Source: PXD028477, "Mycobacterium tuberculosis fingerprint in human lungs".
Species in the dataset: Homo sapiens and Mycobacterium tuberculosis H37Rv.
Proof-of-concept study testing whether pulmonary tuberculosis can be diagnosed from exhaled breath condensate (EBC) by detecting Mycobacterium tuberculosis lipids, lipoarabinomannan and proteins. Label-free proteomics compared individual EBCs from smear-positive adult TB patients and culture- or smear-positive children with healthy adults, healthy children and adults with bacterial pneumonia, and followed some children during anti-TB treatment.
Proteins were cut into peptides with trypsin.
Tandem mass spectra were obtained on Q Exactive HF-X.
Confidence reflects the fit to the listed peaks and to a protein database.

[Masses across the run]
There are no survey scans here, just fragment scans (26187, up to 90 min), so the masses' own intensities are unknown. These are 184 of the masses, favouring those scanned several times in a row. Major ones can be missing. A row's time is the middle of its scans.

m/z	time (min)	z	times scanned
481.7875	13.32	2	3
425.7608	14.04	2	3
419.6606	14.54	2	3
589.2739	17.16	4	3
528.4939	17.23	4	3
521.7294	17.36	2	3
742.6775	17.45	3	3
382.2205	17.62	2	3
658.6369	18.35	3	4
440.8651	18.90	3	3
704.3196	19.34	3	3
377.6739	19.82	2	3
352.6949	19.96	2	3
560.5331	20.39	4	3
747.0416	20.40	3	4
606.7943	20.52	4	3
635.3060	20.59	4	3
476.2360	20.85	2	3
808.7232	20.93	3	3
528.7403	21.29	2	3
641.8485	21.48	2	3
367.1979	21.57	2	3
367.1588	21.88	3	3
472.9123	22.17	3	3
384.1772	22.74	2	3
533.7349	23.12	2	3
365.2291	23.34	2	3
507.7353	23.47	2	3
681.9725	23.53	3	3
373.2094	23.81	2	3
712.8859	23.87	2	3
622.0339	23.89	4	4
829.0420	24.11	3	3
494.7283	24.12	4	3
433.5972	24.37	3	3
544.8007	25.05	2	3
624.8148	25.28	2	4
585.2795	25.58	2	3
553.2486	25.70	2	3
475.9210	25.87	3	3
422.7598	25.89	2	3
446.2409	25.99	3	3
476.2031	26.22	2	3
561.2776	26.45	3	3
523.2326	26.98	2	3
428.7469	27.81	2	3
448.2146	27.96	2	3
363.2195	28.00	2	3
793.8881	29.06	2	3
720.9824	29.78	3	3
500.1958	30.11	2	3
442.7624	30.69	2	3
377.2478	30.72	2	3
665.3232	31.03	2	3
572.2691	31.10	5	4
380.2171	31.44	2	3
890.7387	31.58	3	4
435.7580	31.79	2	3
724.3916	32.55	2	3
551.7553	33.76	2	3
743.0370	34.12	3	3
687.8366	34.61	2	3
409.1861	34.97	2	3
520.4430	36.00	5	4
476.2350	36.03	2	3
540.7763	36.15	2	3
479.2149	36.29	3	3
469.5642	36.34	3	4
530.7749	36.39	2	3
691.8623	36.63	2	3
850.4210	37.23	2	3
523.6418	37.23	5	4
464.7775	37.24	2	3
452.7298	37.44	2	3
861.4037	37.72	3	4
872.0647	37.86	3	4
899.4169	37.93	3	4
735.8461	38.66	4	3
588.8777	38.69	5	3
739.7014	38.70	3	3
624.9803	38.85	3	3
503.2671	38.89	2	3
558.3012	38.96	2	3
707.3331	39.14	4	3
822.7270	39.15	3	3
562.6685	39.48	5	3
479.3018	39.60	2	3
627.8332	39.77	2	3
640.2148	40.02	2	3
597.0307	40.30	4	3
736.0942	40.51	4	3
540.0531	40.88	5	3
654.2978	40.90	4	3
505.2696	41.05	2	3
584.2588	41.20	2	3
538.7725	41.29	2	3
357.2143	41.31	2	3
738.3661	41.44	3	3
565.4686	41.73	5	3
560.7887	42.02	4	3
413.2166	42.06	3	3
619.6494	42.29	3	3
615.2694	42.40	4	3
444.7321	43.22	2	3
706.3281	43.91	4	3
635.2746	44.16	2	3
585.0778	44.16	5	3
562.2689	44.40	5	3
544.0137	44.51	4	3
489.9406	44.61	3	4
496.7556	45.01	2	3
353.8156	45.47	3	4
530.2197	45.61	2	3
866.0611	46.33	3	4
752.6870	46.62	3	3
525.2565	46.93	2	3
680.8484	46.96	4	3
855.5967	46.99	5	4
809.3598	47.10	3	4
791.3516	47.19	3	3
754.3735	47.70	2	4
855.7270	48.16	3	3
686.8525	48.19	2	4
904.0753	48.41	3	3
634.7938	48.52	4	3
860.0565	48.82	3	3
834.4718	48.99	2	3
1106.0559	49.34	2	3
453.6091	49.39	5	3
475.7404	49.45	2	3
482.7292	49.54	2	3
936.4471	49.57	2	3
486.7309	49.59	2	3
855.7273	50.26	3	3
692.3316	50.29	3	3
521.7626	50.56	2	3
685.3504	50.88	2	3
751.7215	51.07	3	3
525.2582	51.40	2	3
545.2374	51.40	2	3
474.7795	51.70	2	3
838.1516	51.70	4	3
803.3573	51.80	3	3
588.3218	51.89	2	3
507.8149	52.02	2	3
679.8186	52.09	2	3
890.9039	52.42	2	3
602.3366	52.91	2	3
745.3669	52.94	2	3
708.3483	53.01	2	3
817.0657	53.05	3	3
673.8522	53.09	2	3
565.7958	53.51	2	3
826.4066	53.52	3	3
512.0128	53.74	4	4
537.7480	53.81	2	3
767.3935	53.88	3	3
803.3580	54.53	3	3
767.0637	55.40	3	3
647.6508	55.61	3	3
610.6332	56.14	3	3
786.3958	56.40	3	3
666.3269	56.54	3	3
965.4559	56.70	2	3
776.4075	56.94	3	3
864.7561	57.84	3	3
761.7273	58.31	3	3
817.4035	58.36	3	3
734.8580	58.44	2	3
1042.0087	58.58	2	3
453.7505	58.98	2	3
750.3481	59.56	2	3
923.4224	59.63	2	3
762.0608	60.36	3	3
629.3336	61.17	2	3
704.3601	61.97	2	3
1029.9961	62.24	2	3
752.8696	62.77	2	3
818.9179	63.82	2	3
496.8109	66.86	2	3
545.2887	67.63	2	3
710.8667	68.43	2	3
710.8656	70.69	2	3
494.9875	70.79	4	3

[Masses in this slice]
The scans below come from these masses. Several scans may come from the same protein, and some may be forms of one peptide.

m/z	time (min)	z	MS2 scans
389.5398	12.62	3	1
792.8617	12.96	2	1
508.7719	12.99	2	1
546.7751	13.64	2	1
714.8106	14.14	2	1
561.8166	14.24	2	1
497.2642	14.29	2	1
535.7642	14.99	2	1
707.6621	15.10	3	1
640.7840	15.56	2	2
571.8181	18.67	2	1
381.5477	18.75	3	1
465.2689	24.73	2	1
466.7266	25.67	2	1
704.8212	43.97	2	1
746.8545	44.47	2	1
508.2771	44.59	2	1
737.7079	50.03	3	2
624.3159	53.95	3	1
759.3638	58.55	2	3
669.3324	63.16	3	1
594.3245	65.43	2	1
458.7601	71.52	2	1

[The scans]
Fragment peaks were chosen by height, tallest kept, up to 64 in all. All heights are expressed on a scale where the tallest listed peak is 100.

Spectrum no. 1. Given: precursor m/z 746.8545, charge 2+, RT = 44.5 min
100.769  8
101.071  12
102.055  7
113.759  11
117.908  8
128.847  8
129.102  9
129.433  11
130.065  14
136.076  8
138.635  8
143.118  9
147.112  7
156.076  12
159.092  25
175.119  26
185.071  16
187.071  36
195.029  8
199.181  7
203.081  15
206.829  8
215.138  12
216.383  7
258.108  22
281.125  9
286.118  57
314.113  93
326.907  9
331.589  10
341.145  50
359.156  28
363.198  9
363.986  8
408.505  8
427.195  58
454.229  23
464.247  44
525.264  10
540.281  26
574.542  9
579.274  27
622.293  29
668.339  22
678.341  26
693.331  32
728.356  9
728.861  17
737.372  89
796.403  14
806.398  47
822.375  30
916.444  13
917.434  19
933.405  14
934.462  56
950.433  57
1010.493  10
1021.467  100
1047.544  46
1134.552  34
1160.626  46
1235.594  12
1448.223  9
Fragment assignments: y1 +R 175.12 | y5 622.29 | y6 +A 693.33 | y7 +E 822.38 | y8 +Q 950.43 | y9 +A 1021.47 | y10 +L 1134.55 | y11 +T 1235.59 | b2 +DA 187.07 | b3 +A 258.11 | b4 +T 359.16 | y8-NH3 933.41 | b4-H2O 341.15 | b5-H2O 454.23 | b6-H2O 525.26 | Q immonium 101.07 | E immonium 102.06
Best candidate: DAATLAQEAGNFER
Chance of being right: 99%

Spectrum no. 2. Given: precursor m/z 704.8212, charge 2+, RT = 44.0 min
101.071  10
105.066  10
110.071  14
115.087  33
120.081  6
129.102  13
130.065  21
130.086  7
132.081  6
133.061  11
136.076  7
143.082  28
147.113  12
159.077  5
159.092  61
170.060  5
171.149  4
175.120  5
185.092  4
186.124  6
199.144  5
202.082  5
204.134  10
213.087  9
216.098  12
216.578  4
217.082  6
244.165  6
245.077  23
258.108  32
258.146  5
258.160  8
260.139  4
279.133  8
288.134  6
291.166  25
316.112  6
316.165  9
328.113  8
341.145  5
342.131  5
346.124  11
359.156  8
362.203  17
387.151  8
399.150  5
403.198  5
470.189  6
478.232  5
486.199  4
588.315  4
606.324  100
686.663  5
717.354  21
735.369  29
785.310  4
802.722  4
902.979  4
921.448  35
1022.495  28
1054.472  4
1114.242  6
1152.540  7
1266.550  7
Fragment assignments: y1 +K 147.11 | y2 +G 204.13 | y3 +S 291.17 | y4 +A 362.20 | y6 +PF 606.32 | y7 +E 735.37 | y8 +W 921.45 | y9 +T 1022.50 | b2 +AA 143.08 | b3 +D 258.11 | b4 +E 387.15 | y1-H2O 129.10 | y1-NH3 130.09 | y2-H2O 186.12 | y6-H2O 588.32 | y7-H2O 717.35 | b5-H2O 470.19 | b7-H2O 785.31 | a2 115.09 | a4 359.16 | internal-AS 159.08 | internal-ASG 216.10 | internal-DE-CO 217.08 | internal-DE 245.08 | internal-TW-CO 260.14 | internal-TW 288.13 | internal-ADE 316.11 | internal-PFA 316.17 | internal-DET-H2O 328.11 | internal-DET 346.12 | internal-PFAS 403.20 | F immonium 120.08 | W immonium 159.09
Best candidate: AADETWEPFASGK
Chance of being right: 99%

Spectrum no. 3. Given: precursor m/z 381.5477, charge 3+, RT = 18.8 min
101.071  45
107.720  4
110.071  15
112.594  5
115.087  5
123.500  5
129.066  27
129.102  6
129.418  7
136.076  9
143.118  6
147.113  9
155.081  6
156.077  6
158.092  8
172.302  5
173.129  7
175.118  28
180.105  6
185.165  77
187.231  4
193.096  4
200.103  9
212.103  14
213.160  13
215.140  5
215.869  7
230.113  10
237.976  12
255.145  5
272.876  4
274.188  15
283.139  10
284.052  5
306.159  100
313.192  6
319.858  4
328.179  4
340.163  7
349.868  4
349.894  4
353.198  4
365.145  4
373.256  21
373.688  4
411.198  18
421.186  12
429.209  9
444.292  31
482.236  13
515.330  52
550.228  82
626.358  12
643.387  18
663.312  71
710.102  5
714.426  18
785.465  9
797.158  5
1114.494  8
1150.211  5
Fragment assignments: y1 +R 175.12 | y2 +V 274.19 | y3 +V 373.26 | y4 +A 444.29 | y5 +A 515.33 | y6 +Q 643.39 | y7 +A 714.43 | y8 +A 785.47 | b2 +GA 129.07 | b3 +A 200.10 | b6 +GTA 429.21 | y1-NH3 158.09 | y6-NH3 626.36 | b5-H2O 340.16 | b6-H2O 411.20 | b7-H2O 482.24 | a2 101.07 | internal-AGT-H2O 212.10 | internal-AGT 230.11
Best candidate: GAAGTAAQAAVVR
Chance of being right: 99%

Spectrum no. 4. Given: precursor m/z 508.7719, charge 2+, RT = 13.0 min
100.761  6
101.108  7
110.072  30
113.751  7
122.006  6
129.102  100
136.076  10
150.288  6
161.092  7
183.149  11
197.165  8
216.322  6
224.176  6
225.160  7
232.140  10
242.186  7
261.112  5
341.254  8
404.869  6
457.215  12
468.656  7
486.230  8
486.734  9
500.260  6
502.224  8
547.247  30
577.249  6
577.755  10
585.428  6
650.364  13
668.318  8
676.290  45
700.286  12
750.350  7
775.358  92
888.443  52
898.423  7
Fragment assignments: y2 +GR 232.14 | y5 +GEE 547.25 | y6 +E 676.29 | y7 +V 775.36 | y8 +L 888.44 | b2 +KL 242.19 | b3 +V 341.25 | b2-H2O 224.18 | b2-NH3 225.16 | a1 101.11 | precursor-NH3^2+ 500.26
Best candidate: KLVEGEEGR
Chance of being right: 99%

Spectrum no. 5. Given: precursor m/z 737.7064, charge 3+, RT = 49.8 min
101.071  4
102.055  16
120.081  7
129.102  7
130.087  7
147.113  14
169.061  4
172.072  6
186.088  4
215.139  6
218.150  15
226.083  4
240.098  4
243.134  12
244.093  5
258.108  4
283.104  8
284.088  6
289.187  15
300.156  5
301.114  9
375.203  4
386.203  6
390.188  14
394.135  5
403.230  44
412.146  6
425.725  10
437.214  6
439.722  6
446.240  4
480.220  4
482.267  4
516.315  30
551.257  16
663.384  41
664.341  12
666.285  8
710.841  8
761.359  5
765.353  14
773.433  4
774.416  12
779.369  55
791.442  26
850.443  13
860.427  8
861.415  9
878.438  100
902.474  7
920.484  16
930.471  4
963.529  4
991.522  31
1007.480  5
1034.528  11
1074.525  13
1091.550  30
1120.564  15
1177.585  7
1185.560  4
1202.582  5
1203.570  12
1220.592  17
Fragment assignments: y1 +K 147.11 | y2 +A 218.15 | y3 +A 289.19 | y4 +N 403.23 | y5 +I 516.32 | y6 +F 663.38 | y7 +Q 791.44 | y8 +E 920.48 | y9 +N 1034.53 | y10 +G 1091.55 | y11 +E 1220.59 | b3 +LGE 300.16 | b4 +H 437.21 | b5 +N 551.26 | b6 +I 664.34 | b7 +D 779.37 | b7^2+ 390.19 | b8 +V 878.44 | b8^2+ 439.72 | b9 +L 991.52 | b10 +E 1120.56 | b11 +G 1177.59 | b13^2+ +NE 710.84 | y1-H2O 129.10 | y1-NH3 130.09 | y4-NH3 386.20 | y7-NH3 774.42 | y8-H2O 902.47 | y10-NH3 1074.53 | y11-H2O 1202.58 | y11-NH3 1203.57 | b7-H2O 761.36 | b8-H2O 860.43 | b8-NH3 861.42 | a8 850.44 | a9 963.53 | internal-GN 172.07 | internal-NA 186.09 | internal-LE-CO 215.14 | internal-NE-H2O 226.08 | internal-EQ-H2O 240.10 | internal-LE 243.13 | internal-NE 244.09 | internal-EQ 258.11 | internal-EGN-H2O 283.10 | internal-EGN 301.11 | internal-FIN 375.20 | internal-FINA 446.24 | internal-HNID 480.22 | Q immonium 101.07 | E immonium 102.06 | F immonium 120.08
Best candidate: LGEHNIDVLEGNEQFINAAK
Chance of being right: 99%

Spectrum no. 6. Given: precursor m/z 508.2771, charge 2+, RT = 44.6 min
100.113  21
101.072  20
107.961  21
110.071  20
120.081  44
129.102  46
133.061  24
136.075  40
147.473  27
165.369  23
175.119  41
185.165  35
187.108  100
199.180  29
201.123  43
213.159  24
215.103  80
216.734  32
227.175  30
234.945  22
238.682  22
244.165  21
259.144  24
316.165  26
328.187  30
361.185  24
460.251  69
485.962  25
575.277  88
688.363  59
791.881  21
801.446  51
Fragment assignments: y1 +R 175.12 | y3 +AD 361.19 | y4 +V 460.25 | y5 +D 575.28 | y6 +L 688.36 | y7 +L 801.45 | b2 +DV 215.10 | b3 +L 328.19 | a2 187.11 | internal-VL-CO 185.17 | internal-LL-CO 199.18 | internal-VL 213.16 | internal-LL 227.18
Best candidate: DVLLDVADR
Chance of being right: 99%

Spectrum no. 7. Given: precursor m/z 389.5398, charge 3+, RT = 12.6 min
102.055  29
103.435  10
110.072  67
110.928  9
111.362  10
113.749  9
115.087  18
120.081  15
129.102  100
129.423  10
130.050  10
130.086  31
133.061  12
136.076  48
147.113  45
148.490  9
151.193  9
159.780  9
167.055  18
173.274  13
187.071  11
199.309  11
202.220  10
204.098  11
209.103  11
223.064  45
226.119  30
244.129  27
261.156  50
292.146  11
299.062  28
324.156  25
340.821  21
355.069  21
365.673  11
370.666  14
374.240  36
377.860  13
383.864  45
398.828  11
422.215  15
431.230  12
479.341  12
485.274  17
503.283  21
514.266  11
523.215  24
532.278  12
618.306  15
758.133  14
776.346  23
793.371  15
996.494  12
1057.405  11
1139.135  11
Fragment assignments: y1 +K 147.11 | y2 +N 261.16 | y3 +I 374.24 | y4 +E 503.28 | y5 +D 618.31 | b2^2+ +KK 129.10 | b6 793.37 | y1-NH3 130.09 | y2-NH3 244.13 | y4-H2O 485.27 | b4-NH3 532.28 | b5-NH3^2+ 324.16 | b6-NH3 776.35 | precursor-NH3^3+ 383.86 | E immonium 102.06 | Y immonium 136.08
Best candidate: KKYEDEINK
Chance of being right: 99%

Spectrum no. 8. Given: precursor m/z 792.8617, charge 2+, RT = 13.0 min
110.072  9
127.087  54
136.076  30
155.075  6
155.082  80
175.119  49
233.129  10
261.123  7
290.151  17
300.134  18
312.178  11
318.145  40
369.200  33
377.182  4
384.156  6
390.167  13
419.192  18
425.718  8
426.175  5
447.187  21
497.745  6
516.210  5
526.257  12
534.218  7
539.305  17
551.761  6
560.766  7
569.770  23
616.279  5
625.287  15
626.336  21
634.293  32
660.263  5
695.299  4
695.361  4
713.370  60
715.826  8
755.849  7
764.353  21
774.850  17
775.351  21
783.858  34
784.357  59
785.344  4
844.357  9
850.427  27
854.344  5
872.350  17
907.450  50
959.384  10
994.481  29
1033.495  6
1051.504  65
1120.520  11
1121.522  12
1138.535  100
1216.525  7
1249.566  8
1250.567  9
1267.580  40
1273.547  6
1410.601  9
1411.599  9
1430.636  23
Fragment assignments: y1 +R 175.12 | y2 +H 312.18 | y3 +G 369.20 | y5 +GL 539.31 | y6 +S 626.34 | y7 +S 713.37 | y8 +H 850.43 | y8^2+ 425.72 | y9 +G 907.45 | y10 +S 994.48 | y10^2+ 497.75 | y11 +G 1051.50 | y11^2+ 526.26 | y12 +S 1138.54 | y12^2+ 569.77 | y13 +E 1267.58 | y13^2+ 634.29 | y14 +Y 1430.64 | y14^2+ 715.83 | y15^2+ +P 764.35 | b2 +GP 155.08 | b3 +Y 318.15 | b4 +E 447.19 | b5 +S 534.22 | b9 872.35 | b10 +S 959.38 | b13 +SGL 1216.53 | b14 +G 1273.55 | b15 +H 1410.60 | y7-H2O 695.36 | y11-H2O 1033.50 | y12-H2O 1120.52 | y12-H2O^2+ 560.77 | y13-H2O 1249.57 | y13-H2O^2+ 625.29 | b3-H2O 300.13 | b5-H2O 516.21 | b7-H2O 660.26 | b9-H2O 854.34 | a2 127.09 | a3 290.15 | a4 419.19 | a9 844.36 | precursor-H2O^2+ 783.86 | internal-PY-CO 233.13 | internal-PY 261.12 | internal-PYE 390.17 | H immonium 110.07 | Y immonium 136.08 | precursor-H2O^2+ isotope 784.36 | y12-H2O isotope 1121.52 | y13-H2O isotope 1250.57 | b15 isotope 1411.60
Best candidate: GPYESGSGHSSGLGHR
Chance of being right: 99%

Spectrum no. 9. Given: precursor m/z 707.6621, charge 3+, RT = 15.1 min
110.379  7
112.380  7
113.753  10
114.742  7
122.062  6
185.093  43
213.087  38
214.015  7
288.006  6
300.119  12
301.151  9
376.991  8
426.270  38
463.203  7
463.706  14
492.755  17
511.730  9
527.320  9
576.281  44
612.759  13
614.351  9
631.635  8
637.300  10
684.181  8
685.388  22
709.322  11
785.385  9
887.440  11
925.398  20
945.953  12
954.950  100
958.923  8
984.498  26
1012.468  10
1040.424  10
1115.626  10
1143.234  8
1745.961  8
Fragment assignments: nothing assigned
Best candidate: unidentified

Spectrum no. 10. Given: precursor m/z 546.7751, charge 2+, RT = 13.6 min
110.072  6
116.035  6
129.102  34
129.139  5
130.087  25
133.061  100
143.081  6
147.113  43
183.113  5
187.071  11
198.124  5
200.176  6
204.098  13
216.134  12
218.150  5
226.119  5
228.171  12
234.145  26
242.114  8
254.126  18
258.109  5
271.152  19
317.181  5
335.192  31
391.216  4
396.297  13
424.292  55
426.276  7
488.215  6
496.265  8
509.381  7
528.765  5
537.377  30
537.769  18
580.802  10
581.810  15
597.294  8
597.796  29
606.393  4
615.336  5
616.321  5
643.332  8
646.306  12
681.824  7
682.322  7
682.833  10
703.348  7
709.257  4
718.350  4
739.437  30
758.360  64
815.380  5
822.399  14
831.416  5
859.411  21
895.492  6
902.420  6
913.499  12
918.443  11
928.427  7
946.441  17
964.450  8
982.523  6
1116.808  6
Fragment assignments: y1 +K 147.11 | y2 +S 234.15 | y3 +T 335.19 | y5 +FD 597.29 | y7 +PQ 822.40 | b2 +NR 271.15 | b4 +PQ 496.27 | b5 +F 643.33 | b6 +D 758.36 | b7 +T 859.41 | b8 +S 946.44 | y1-H2O 129.10 | y1-NH3 130.09 | y2-H2O 216.13 | y3-H2O 317.18 | b2-NH3 254.13 | b8-H2O 928.43 | a5 615.34 | a7 831.42 | a8 918.44 | precursor-H2O^2+ 537.77 | internal-PQFD 488.22
Best candidate: NRPQFDTSK
Chance of being right: 99%

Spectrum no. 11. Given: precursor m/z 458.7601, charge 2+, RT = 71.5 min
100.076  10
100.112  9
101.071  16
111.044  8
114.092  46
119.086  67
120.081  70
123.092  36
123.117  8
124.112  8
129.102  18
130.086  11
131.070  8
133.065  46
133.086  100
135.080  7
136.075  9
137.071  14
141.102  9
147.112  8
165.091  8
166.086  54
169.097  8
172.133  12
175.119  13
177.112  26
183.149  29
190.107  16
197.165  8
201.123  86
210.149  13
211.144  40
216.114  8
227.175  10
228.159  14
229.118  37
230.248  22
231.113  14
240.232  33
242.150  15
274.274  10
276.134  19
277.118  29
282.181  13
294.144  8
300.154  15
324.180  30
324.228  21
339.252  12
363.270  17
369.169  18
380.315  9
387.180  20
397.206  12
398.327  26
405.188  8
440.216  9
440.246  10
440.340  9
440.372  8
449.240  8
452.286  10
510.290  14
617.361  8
Fragment assignments: y1 +F 166.09 | y2 +Q 294.14 | y5 +PLL 617.36 | b2 +DL 229.12 | b3 +A 300.15 | b4 +P 397.21 | b5 +L 510.29 | y2-H2O 276.13 | y2-NH3 277.12 | a2 201.12 | internal-LAP 282.18 | internal-PLL 324.23 | internal-PLLQ 452.29 | Q immonium 101.07 | F immonium 120.08
Best candidate: DLAPLLQF
Chance of being right: 99%

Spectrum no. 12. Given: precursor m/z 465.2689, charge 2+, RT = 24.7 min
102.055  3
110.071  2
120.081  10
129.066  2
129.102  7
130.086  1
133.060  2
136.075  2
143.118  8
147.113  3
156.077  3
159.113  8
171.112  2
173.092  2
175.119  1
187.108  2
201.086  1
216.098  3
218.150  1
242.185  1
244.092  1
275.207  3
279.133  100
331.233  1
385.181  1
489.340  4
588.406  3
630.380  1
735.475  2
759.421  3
Fragment assignments: y1 +K 147.11 | y2 +A 218.15 | y3 +L 331.23 | y6 +GEI 630.38 | y7 +E 759.42 | b2 +AV 171.11 | y1-H2O 129.10 | y1-NH3 130.09 | a2 143.12 | E immonium 102.06
Best candidate: AVEGEILAK
Chance of being right: 90%

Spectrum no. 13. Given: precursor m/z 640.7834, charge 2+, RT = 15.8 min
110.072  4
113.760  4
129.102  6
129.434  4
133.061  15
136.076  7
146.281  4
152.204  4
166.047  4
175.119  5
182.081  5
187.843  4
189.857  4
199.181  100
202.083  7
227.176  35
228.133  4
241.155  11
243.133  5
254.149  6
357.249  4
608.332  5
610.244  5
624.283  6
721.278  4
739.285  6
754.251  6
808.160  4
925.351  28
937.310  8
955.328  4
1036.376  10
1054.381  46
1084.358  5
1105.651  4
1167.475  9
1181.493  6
Fragment assignments: y5 610.24 | y6 +E 739.29 | y8 +GE 925.35 | y10 +LE 1167.48 | b2 +LL 227.18 | y6-H2O 721.28 | y9-H2O 1036.38 | a2 199.18 | internal-LE 243.13
Best candidate: LLEGEEC[Carbamidomethyl]RMSG
Chance of being right: 99%

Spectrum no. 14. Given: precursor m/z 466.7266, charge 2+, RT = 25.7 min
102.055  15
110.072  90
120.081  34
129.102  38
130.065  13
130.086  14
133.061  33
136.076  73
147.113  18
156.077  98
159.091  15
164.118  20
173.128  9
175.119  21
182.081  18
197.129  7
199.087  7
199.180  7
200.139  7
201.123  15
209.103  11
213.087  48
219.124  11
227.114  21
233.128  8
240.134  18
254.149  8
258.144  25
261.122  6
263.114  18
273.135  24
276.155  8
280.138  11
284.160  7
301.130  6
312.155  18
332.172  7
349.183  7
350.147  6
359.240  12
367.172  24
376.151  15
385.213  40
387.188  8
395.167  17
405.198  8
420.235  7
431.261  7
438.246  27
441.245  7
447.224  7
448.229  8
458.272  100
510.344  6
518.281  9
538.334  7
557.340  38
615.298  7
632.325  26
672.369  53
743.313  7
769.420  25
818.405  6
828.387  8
Fragment assignments: y1 +K 147.11 | y2 +E 276.16 | y3 +E 405.20 | y4 +I 518.28 | y5 +N 632.33 | y6 +W 818.41 | b2 +NW 301.13 | y1-H2O 129.10 | y1-NH3 130.09 | y2-H2O 258.14 | y3-H2O 387.19 | y5-NH3 615.30 | a2 273.14 | E immonium 102.06 | W immonium 159.09
Best candidate: NWNIEEK
Chance of being right: 90%

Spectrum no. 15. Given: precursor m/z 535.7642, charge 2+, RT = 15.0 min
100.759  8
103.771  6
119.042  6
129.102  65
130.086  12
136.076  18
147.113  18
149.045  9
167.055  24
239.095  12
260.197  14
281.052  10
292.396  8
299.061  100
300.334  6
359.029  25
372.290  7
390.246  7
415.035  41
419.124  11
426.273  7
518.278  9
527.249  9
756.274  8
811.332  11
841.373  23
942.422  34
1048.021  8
Fragment assignments: y1 +K 147.11 | y2 +L 260.20 | y4 +EE 518.28 | y6 +YC[Carbamidomethyl] 841.37 | y7 +T 942.42 | b6 811.33 | y1-H2O 129.10 | y1-NH3 130.09 | precursor-NH3^2+ 527.25 | internal-C[Carbamidomethyl]EE 419.12 | Y immonium 136.08
Best candidate: KTYC[Carbamidomethyl]EELK
Chance of being right: 99%

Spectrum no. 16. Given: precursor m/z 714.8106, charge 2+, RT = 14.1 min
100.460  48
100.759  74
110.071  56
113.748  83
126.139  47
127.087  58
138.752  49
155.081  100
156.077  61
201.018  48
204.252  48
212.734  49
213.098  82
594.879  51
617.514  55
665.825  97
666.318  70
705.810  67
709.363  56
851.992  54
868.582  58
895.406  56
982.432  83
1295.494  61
Relative to scan 8, the neutral mass is about 156.10 Da lighter. Recurring here: that scan's b2. Shifted by that mass: that scan's y2 to 156.08 (y1 here), y3 to 213.10 (y2 here), y11 to 895.41 (y10 here), y12 to 982.43 (y11 here).
Fragment assignments: y1 +H 156.08 | y2 +G 213.10 | y10 895.41 | y11 +S 982.43 | b2 +GP 155.08 | a2 127.09 | precursor-H2O^2+ 705.81 | H immonium 110.07
Best candidate: GPYESGSGHSSGLGH
Chance of being right: 90%

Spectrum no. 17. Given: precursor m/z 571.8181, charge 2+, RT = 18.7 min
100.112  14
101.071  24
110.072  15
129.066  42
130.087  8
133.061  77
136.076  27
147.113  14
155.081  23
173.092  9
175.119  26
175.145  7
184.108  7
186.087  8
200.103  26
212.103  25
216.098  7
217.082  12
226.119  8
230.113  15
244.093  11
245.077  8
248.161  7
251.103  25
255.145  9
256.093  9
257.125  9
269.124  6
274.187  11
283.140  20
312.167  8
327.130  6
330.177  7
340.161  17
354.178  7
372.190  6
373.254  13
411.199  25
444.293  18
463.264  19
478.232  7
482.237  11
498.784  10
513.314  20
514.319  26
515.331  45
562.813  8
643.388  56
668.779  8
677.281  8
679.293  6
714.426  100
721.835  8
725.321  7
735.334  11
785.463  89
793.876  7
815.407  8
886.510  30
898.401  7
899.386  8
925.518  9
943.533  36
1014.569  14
The same neutral mass as scan 3, in a different charge state and at about the same time. Shared peaks include scan 3's y1, y2, y3, y4, y5, y6, y7 and y8.
Fragment assignments: y1 +R 175.12 | y2 +V 274.19 | y3 +V 373.25 | y4 +A 444.29 | y5 +A 515.33 | y6 +Q 643.39 | y7 +A 714.43 | y8 +A 785.46 | y9 +T 886.51 | y10 +G 943.53 | y11 +A 1014.57 | b2 +GA 129.07 | b3 +A 200.10 | b4 +G 257.13 | y10-H2O 925.52 | y10-H2O^2+ 463.26 | y11-H2O^2+ 498.78 | b5-H2O 340.16 | b6-H2O 411.20 | b7-H2O 482.24 | a2 101.07 | precursor-H2O^2+ 562.81 | internal-TA-H2O 155.08 | internal-TA 173.09 | internal-AGT-H2O 212.10 | internal-AGT 230.11 | internal-TAAQ 372.19
Best candidate: GAAGTAAQAAVVR
Chance of being right: 99%

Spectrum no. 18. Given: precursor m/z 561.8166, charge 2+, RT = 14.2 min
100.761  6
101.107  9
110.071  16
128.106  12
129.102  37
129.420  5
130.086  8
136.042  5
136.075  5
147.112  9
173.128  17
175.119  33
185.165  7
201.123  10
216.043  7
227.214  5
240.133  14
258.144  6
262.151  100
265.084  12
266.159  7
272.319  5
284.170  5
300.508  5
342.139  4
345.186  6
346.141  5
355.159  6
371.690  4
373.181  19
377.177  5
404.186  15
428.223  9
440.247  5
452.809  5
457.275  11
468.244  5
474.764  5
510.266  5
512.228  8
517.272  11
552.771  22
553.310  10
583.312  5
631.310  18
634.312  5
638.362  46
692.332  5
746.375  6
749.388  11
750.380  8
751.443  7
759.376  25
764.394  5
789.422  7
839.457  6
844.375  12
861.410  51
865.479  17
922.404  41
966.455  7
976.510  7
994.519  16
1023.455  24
Fragment assignments: y1 +K 147.11 | y2 +H 284.17 | y4 +SG 428.22 | y6 +PI 638.36 | y7 +L 751.44 | y8 +N 865.48 | y9 +E 994.52 | b2 +KE 258.14 | b8 839.46 | b9 +H 976.51 | y1-H2O 129.10 | y1-NH3 130.09 | y2-H2O 266.16 | y5-H2O^2+ 262.15 | b2-H2O 240.13 | b3-NH3 355.16 | b4-NH3 468.24 | a1 101.11 | H immonium 110.07
Best candidate: KENLPISGHK
Chance of being right: 99%

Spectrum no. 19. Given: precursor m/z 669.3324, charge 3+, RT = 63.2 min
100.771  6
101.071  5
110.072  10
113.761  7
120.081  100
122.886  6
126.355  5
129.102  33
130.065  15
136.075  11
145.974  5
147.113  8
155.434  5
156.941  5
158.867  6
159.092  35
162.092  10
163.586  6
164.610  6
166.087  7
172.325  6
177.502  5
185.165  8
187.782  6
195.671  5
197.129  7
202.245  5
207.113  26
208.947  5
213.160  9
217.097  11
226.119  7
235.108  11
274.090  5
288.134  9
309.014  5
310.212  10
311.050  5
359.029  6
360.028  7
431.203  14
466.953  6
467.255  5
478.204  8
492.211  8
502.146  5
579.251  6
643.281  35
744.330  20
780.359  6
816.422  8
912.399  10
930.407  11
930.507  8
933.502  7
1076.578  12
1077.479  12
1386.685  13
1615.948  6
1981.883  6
Fragment assignments: y1 +F 166.09 | y4 +HGA 431.20 | y6 +PD 643.28 | y7 +T 744.33 | y8 +W 930.41 | y9 +F 1077.48 | y12 +PVI 1386.69 | b2 +FS 235.11 | b5 +AAD 492.21 | b8 +KPV 816.42 | b10 +IF 1076.58 | y8-H2O 912.40 | b2-H2O 217.10 | b3-H2O 288.13 | a2 207.11 | internal-VI-CO 185.17 | internal-PV 197.13 | internal-VI 213.16 | internal-PVI 310.21 | internal-PDHGA 478.20 | H immonium 110.07 | F immonium 120.08 | W immonium 159.09
Best candidate: FSAADKPVIFWTPDHGAF
Chance of being right: 99%

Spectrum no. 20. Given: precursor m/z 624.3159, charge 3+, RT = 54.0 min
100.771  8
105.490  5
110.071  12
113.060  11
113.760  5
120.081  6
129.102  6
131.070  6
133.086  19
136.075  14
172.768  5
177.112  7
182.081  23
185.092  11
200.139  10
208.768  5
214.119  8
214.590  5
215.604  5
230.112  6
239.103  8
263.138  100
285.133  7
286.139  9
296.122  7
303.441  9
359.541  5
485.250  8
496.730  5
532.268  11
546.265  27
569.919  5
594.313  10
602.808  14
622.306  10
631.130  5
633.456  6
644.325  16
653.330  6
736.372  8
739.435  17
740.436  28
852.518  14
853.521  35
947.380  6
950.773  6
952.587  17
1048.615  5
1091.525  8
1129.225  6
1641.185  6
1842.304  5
Fragment assignments: y2 +PF 263.14 | b2 +HF 285.13 | b4 +SI 485.25 | b5 +H 622.31 | b9^2+ 496.73 | b10 +V 1091.53 | b10^2+ 546.27 | b11^2+ +I 602.81 | b12^2+ +T 653.33 | b12-H2O^2+ 644.33 | a5 594.31 | H immonium 110.07 | F immonium 120.08
Best candidate: HFSIHPDTGVITTTTPF
Chance of being right: 99%

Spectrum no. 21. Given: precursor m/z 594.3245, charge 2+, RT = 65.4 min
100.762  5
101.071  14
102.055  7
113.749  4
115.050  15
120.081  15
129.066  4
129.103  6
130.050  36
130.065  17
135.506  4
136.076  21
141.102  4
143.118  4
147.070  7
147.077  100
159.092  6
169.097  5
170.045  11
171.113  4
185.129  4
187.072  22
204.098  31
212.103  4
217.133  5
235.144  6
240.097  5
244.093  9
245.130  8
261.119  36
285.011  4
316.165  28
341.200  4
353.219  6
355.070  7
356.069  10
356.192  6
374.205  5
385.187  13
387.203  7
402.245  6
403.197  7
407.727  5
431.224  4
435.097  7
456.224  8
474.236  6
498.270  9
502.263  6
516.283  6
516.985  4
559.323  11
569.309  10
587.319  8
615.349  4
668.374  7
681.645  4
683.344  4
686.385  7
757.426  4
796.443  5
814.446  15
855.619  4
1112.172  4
Fragment assignments: y1 +Q 147.08 | y2 +N 261.12 | y4 +VA 431.22 | y5 +A 502.26 | y6 +L 615.35 | b4 474.24 | b6 +VL 686.39 | b7 +A 757.43 | y1-H2O 129.07 | y1-NH3 130.05 | y2-NH3 244.09 | b4-H2O 456.22 | b6-H2O 668.37 | internal-AVAN 356.19 | Q immonium 101.07
Best candidate: TDTRVLAVANQ
Chance of being right: 99%

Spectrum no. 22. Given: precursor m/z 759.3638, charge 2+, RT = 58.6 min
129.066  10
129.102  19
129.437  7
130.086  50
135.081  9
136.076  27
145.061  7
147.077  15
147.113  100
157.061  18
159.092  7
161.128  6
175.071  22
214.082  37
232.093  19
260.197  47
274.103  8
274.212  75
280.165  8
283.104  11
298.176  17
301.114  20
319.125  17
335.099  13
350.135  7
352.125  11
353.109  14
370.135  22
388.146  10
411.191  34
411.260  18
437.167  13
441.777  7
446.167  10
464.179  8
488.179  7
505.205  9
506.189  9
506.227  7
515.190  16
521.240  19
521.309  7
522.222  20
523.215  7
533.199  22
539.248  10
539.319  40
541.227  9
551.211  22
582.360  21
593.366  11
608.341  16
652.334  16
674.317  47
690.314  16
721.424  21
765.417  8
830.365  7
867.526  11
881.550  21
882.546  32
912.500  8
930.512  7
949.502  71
Fragment assignments: y1 +K 147.11 | y2 +L 260.20 | y3 +C[Trioxidation] 411.19 | y4 +Q 539.25 | y5 +L 652.33 | y6 +L 765.42 | y8 +PS 949.50 | b2 +SS 175.07 | b3 +G 232.09 | b4 +S 319.13 | y1-H2O 129.10 | y1-NH3 130.09 | y4-H2O 521.24 | y4-NH3 522.22 | b2-H2O 157.06 | b3-H2O 214.08 | b4-H2O 301.11 | b5-H2O 388.15 | b6-H2O 551.21 | a2 147.08 | internal-SG 145.06 | internal-PSL-H2O 280.17 | internal-PSL 298.18 | internal-PSLL 411.26 | internal-LLQC[Trioxidation] 506.23 | internal-PSLLQ 539.32 | internal-PSLLQC[Trioxidation] 690.31 | Y immonium 136.08
Best candidate: SSGSSYPSLLQC[Trioxidation]LK
Chance of being right: 90%

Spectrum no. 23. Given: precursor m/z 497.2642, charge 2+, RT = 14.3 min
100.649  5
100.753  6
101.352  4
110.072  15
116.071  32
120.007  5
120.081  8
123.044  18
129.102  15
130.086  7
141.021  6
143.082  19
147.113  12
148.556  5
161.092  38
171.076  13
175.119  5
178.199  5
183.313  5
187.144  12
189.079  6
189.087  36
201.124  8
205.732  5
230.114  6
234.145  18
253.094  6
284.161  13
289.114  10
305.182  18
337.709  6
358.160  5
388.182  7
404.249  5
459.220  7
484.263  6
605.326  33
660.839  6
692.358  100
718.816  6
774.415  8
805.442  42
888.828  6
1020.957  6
Fragment assignments: y1 +K 147.11 | y2 +S 234.15 | y3 +A 305.18 | y4 +V 404.25 | y6 +SN 605.33 | y7 +S 692.36 | y8 +I 805.44 | b2 +ST 189.09 | y1-H2O 129.10 | y1-NH3 130.09 | b2-H2O 171.08 | b3-H2O 284.16 | a2 161.09 | internal-IS 201.12 | internal-SSN 289.11 | internal-SSNV 388.18
Best candidate: STISSNVASK
Chance of being right: 99%

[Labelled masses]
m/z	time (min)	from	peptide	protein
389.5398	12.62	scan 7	KKYEDEINK	KRT2 (or a close relative)
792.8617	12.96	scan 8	GPYESGSGHSSGLGHR	HRNR
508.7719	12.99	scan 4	KLVEGEEGR	KRT80 (or a close relative)
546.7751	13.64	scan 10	NRPQFDTSK	lldD
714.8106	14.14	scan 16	GPYESGSGHSSGLGH	HRNR
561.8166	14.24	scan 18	KENLPISGHK	FLG
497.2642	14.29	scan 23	STISSNVASK	KRT2 (or a close relative)
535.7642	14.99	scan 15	KTYC[Carbamidomethyl]EELK	mpt64
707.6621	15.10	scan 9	no label	-
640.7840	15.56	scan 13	LLEGEEC[Carbamidomethyl]RMSG	KRT2 (or a close relative)
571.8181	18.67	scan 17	GAAGTAAQAAVVR	esxB
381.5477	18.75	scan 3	GAAGTAAQAAVVR	esxB
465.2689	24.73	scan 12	AVEGEILAK	Possible conserved transmembrane alanine and glycine rich protein (I6XF52)
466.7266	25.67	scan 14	NWNIEEK	DSC1
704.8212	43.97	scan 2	AADETWEPFASGK	-
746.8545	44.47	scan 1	DAATLAQEAGNFER	esxB
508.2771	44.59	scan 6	DVLLDVADR	Possible SOJ/para-related protein (O05853)
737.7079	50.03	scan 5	LGEHNIDVLEGNEQFINAAK	Trypsin (P00761) of Sus scrofa, a contaminant
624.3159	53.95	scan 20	HFSIHPDTGVITTTTPF	DSC1
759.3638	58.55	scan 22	SSGSSYPSLLQC[Trioxidation]LK	Trypsin (P00761) of Sus scrofa, a contaminant
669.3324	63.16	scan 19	FSAADKPVIFWTPDHGAF	Possible conserved transmembrane alanine and glycine rich protein (I6XF52)
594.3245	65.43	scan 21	TDTRVLAVANQ	Possible SOJ/para-related protein (O05853)
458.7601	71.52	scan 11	DLAPLLQF	lldD

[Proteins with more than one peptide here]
- Scans 1, 3 and 17: 2 peptides of ESAT-6-like protein EsxB (esxB, P9WNK5, Mycobacterium tuberculosis). These scans cover residues 7-20 and 45-57 of its 100 residues.
- Scans 5 and 22: 2 peptides of Trypsin (P00761, Sus scrofa), a common contaminant. These scans cover residues 58-77 and 134-147 of its 231 residues.
- Scans 6 and 21: 2 peptides of Possible SOJ/para-related protein (Rv3213c, O05853, Mycobacterium tuberculosis). These scans cover residues 2-12 and 196-204 of its 266 residues.
- Scans 7, 13 and 23: 3 peptides of Keratin, type II cytoskeletal 2 epidermal (KRT2, P35908, Homo sapiens). These scans cover residues 266-274, 483-493 and 506-515 of its 639 residues. 2 of the peptides could also come from a close relative.
- Scans 8 and 16: 2 peptides of Hornerin (HRNR, Q86YZ3, Homo sapiens). These scans cover residues 572-586 and 1038-1053 of its 2850 residues.
- Scans 10 and 11: 2 peptides of Putative L-lactate dehydrogenase (lldD, P9WND5, Mycobacterium tuberculosis). These scans cover residues 12-28 of its 414 residues.
- Scans 12 and 19: 2 peptides of Possible conserved transmembrane alanine and glycine rich protein (Rv2721c, I6XF52, Mycobacterium tuberculosis). These scans cover residues 274-282 and 315-332 of its 699 residues.
- Scans 14 and 20: 2 peptides of Desmocollin-1 (DSC1, Q08554, Homo sapiens). These scans cover residues 293-309 and 618-624 of its 894 residues.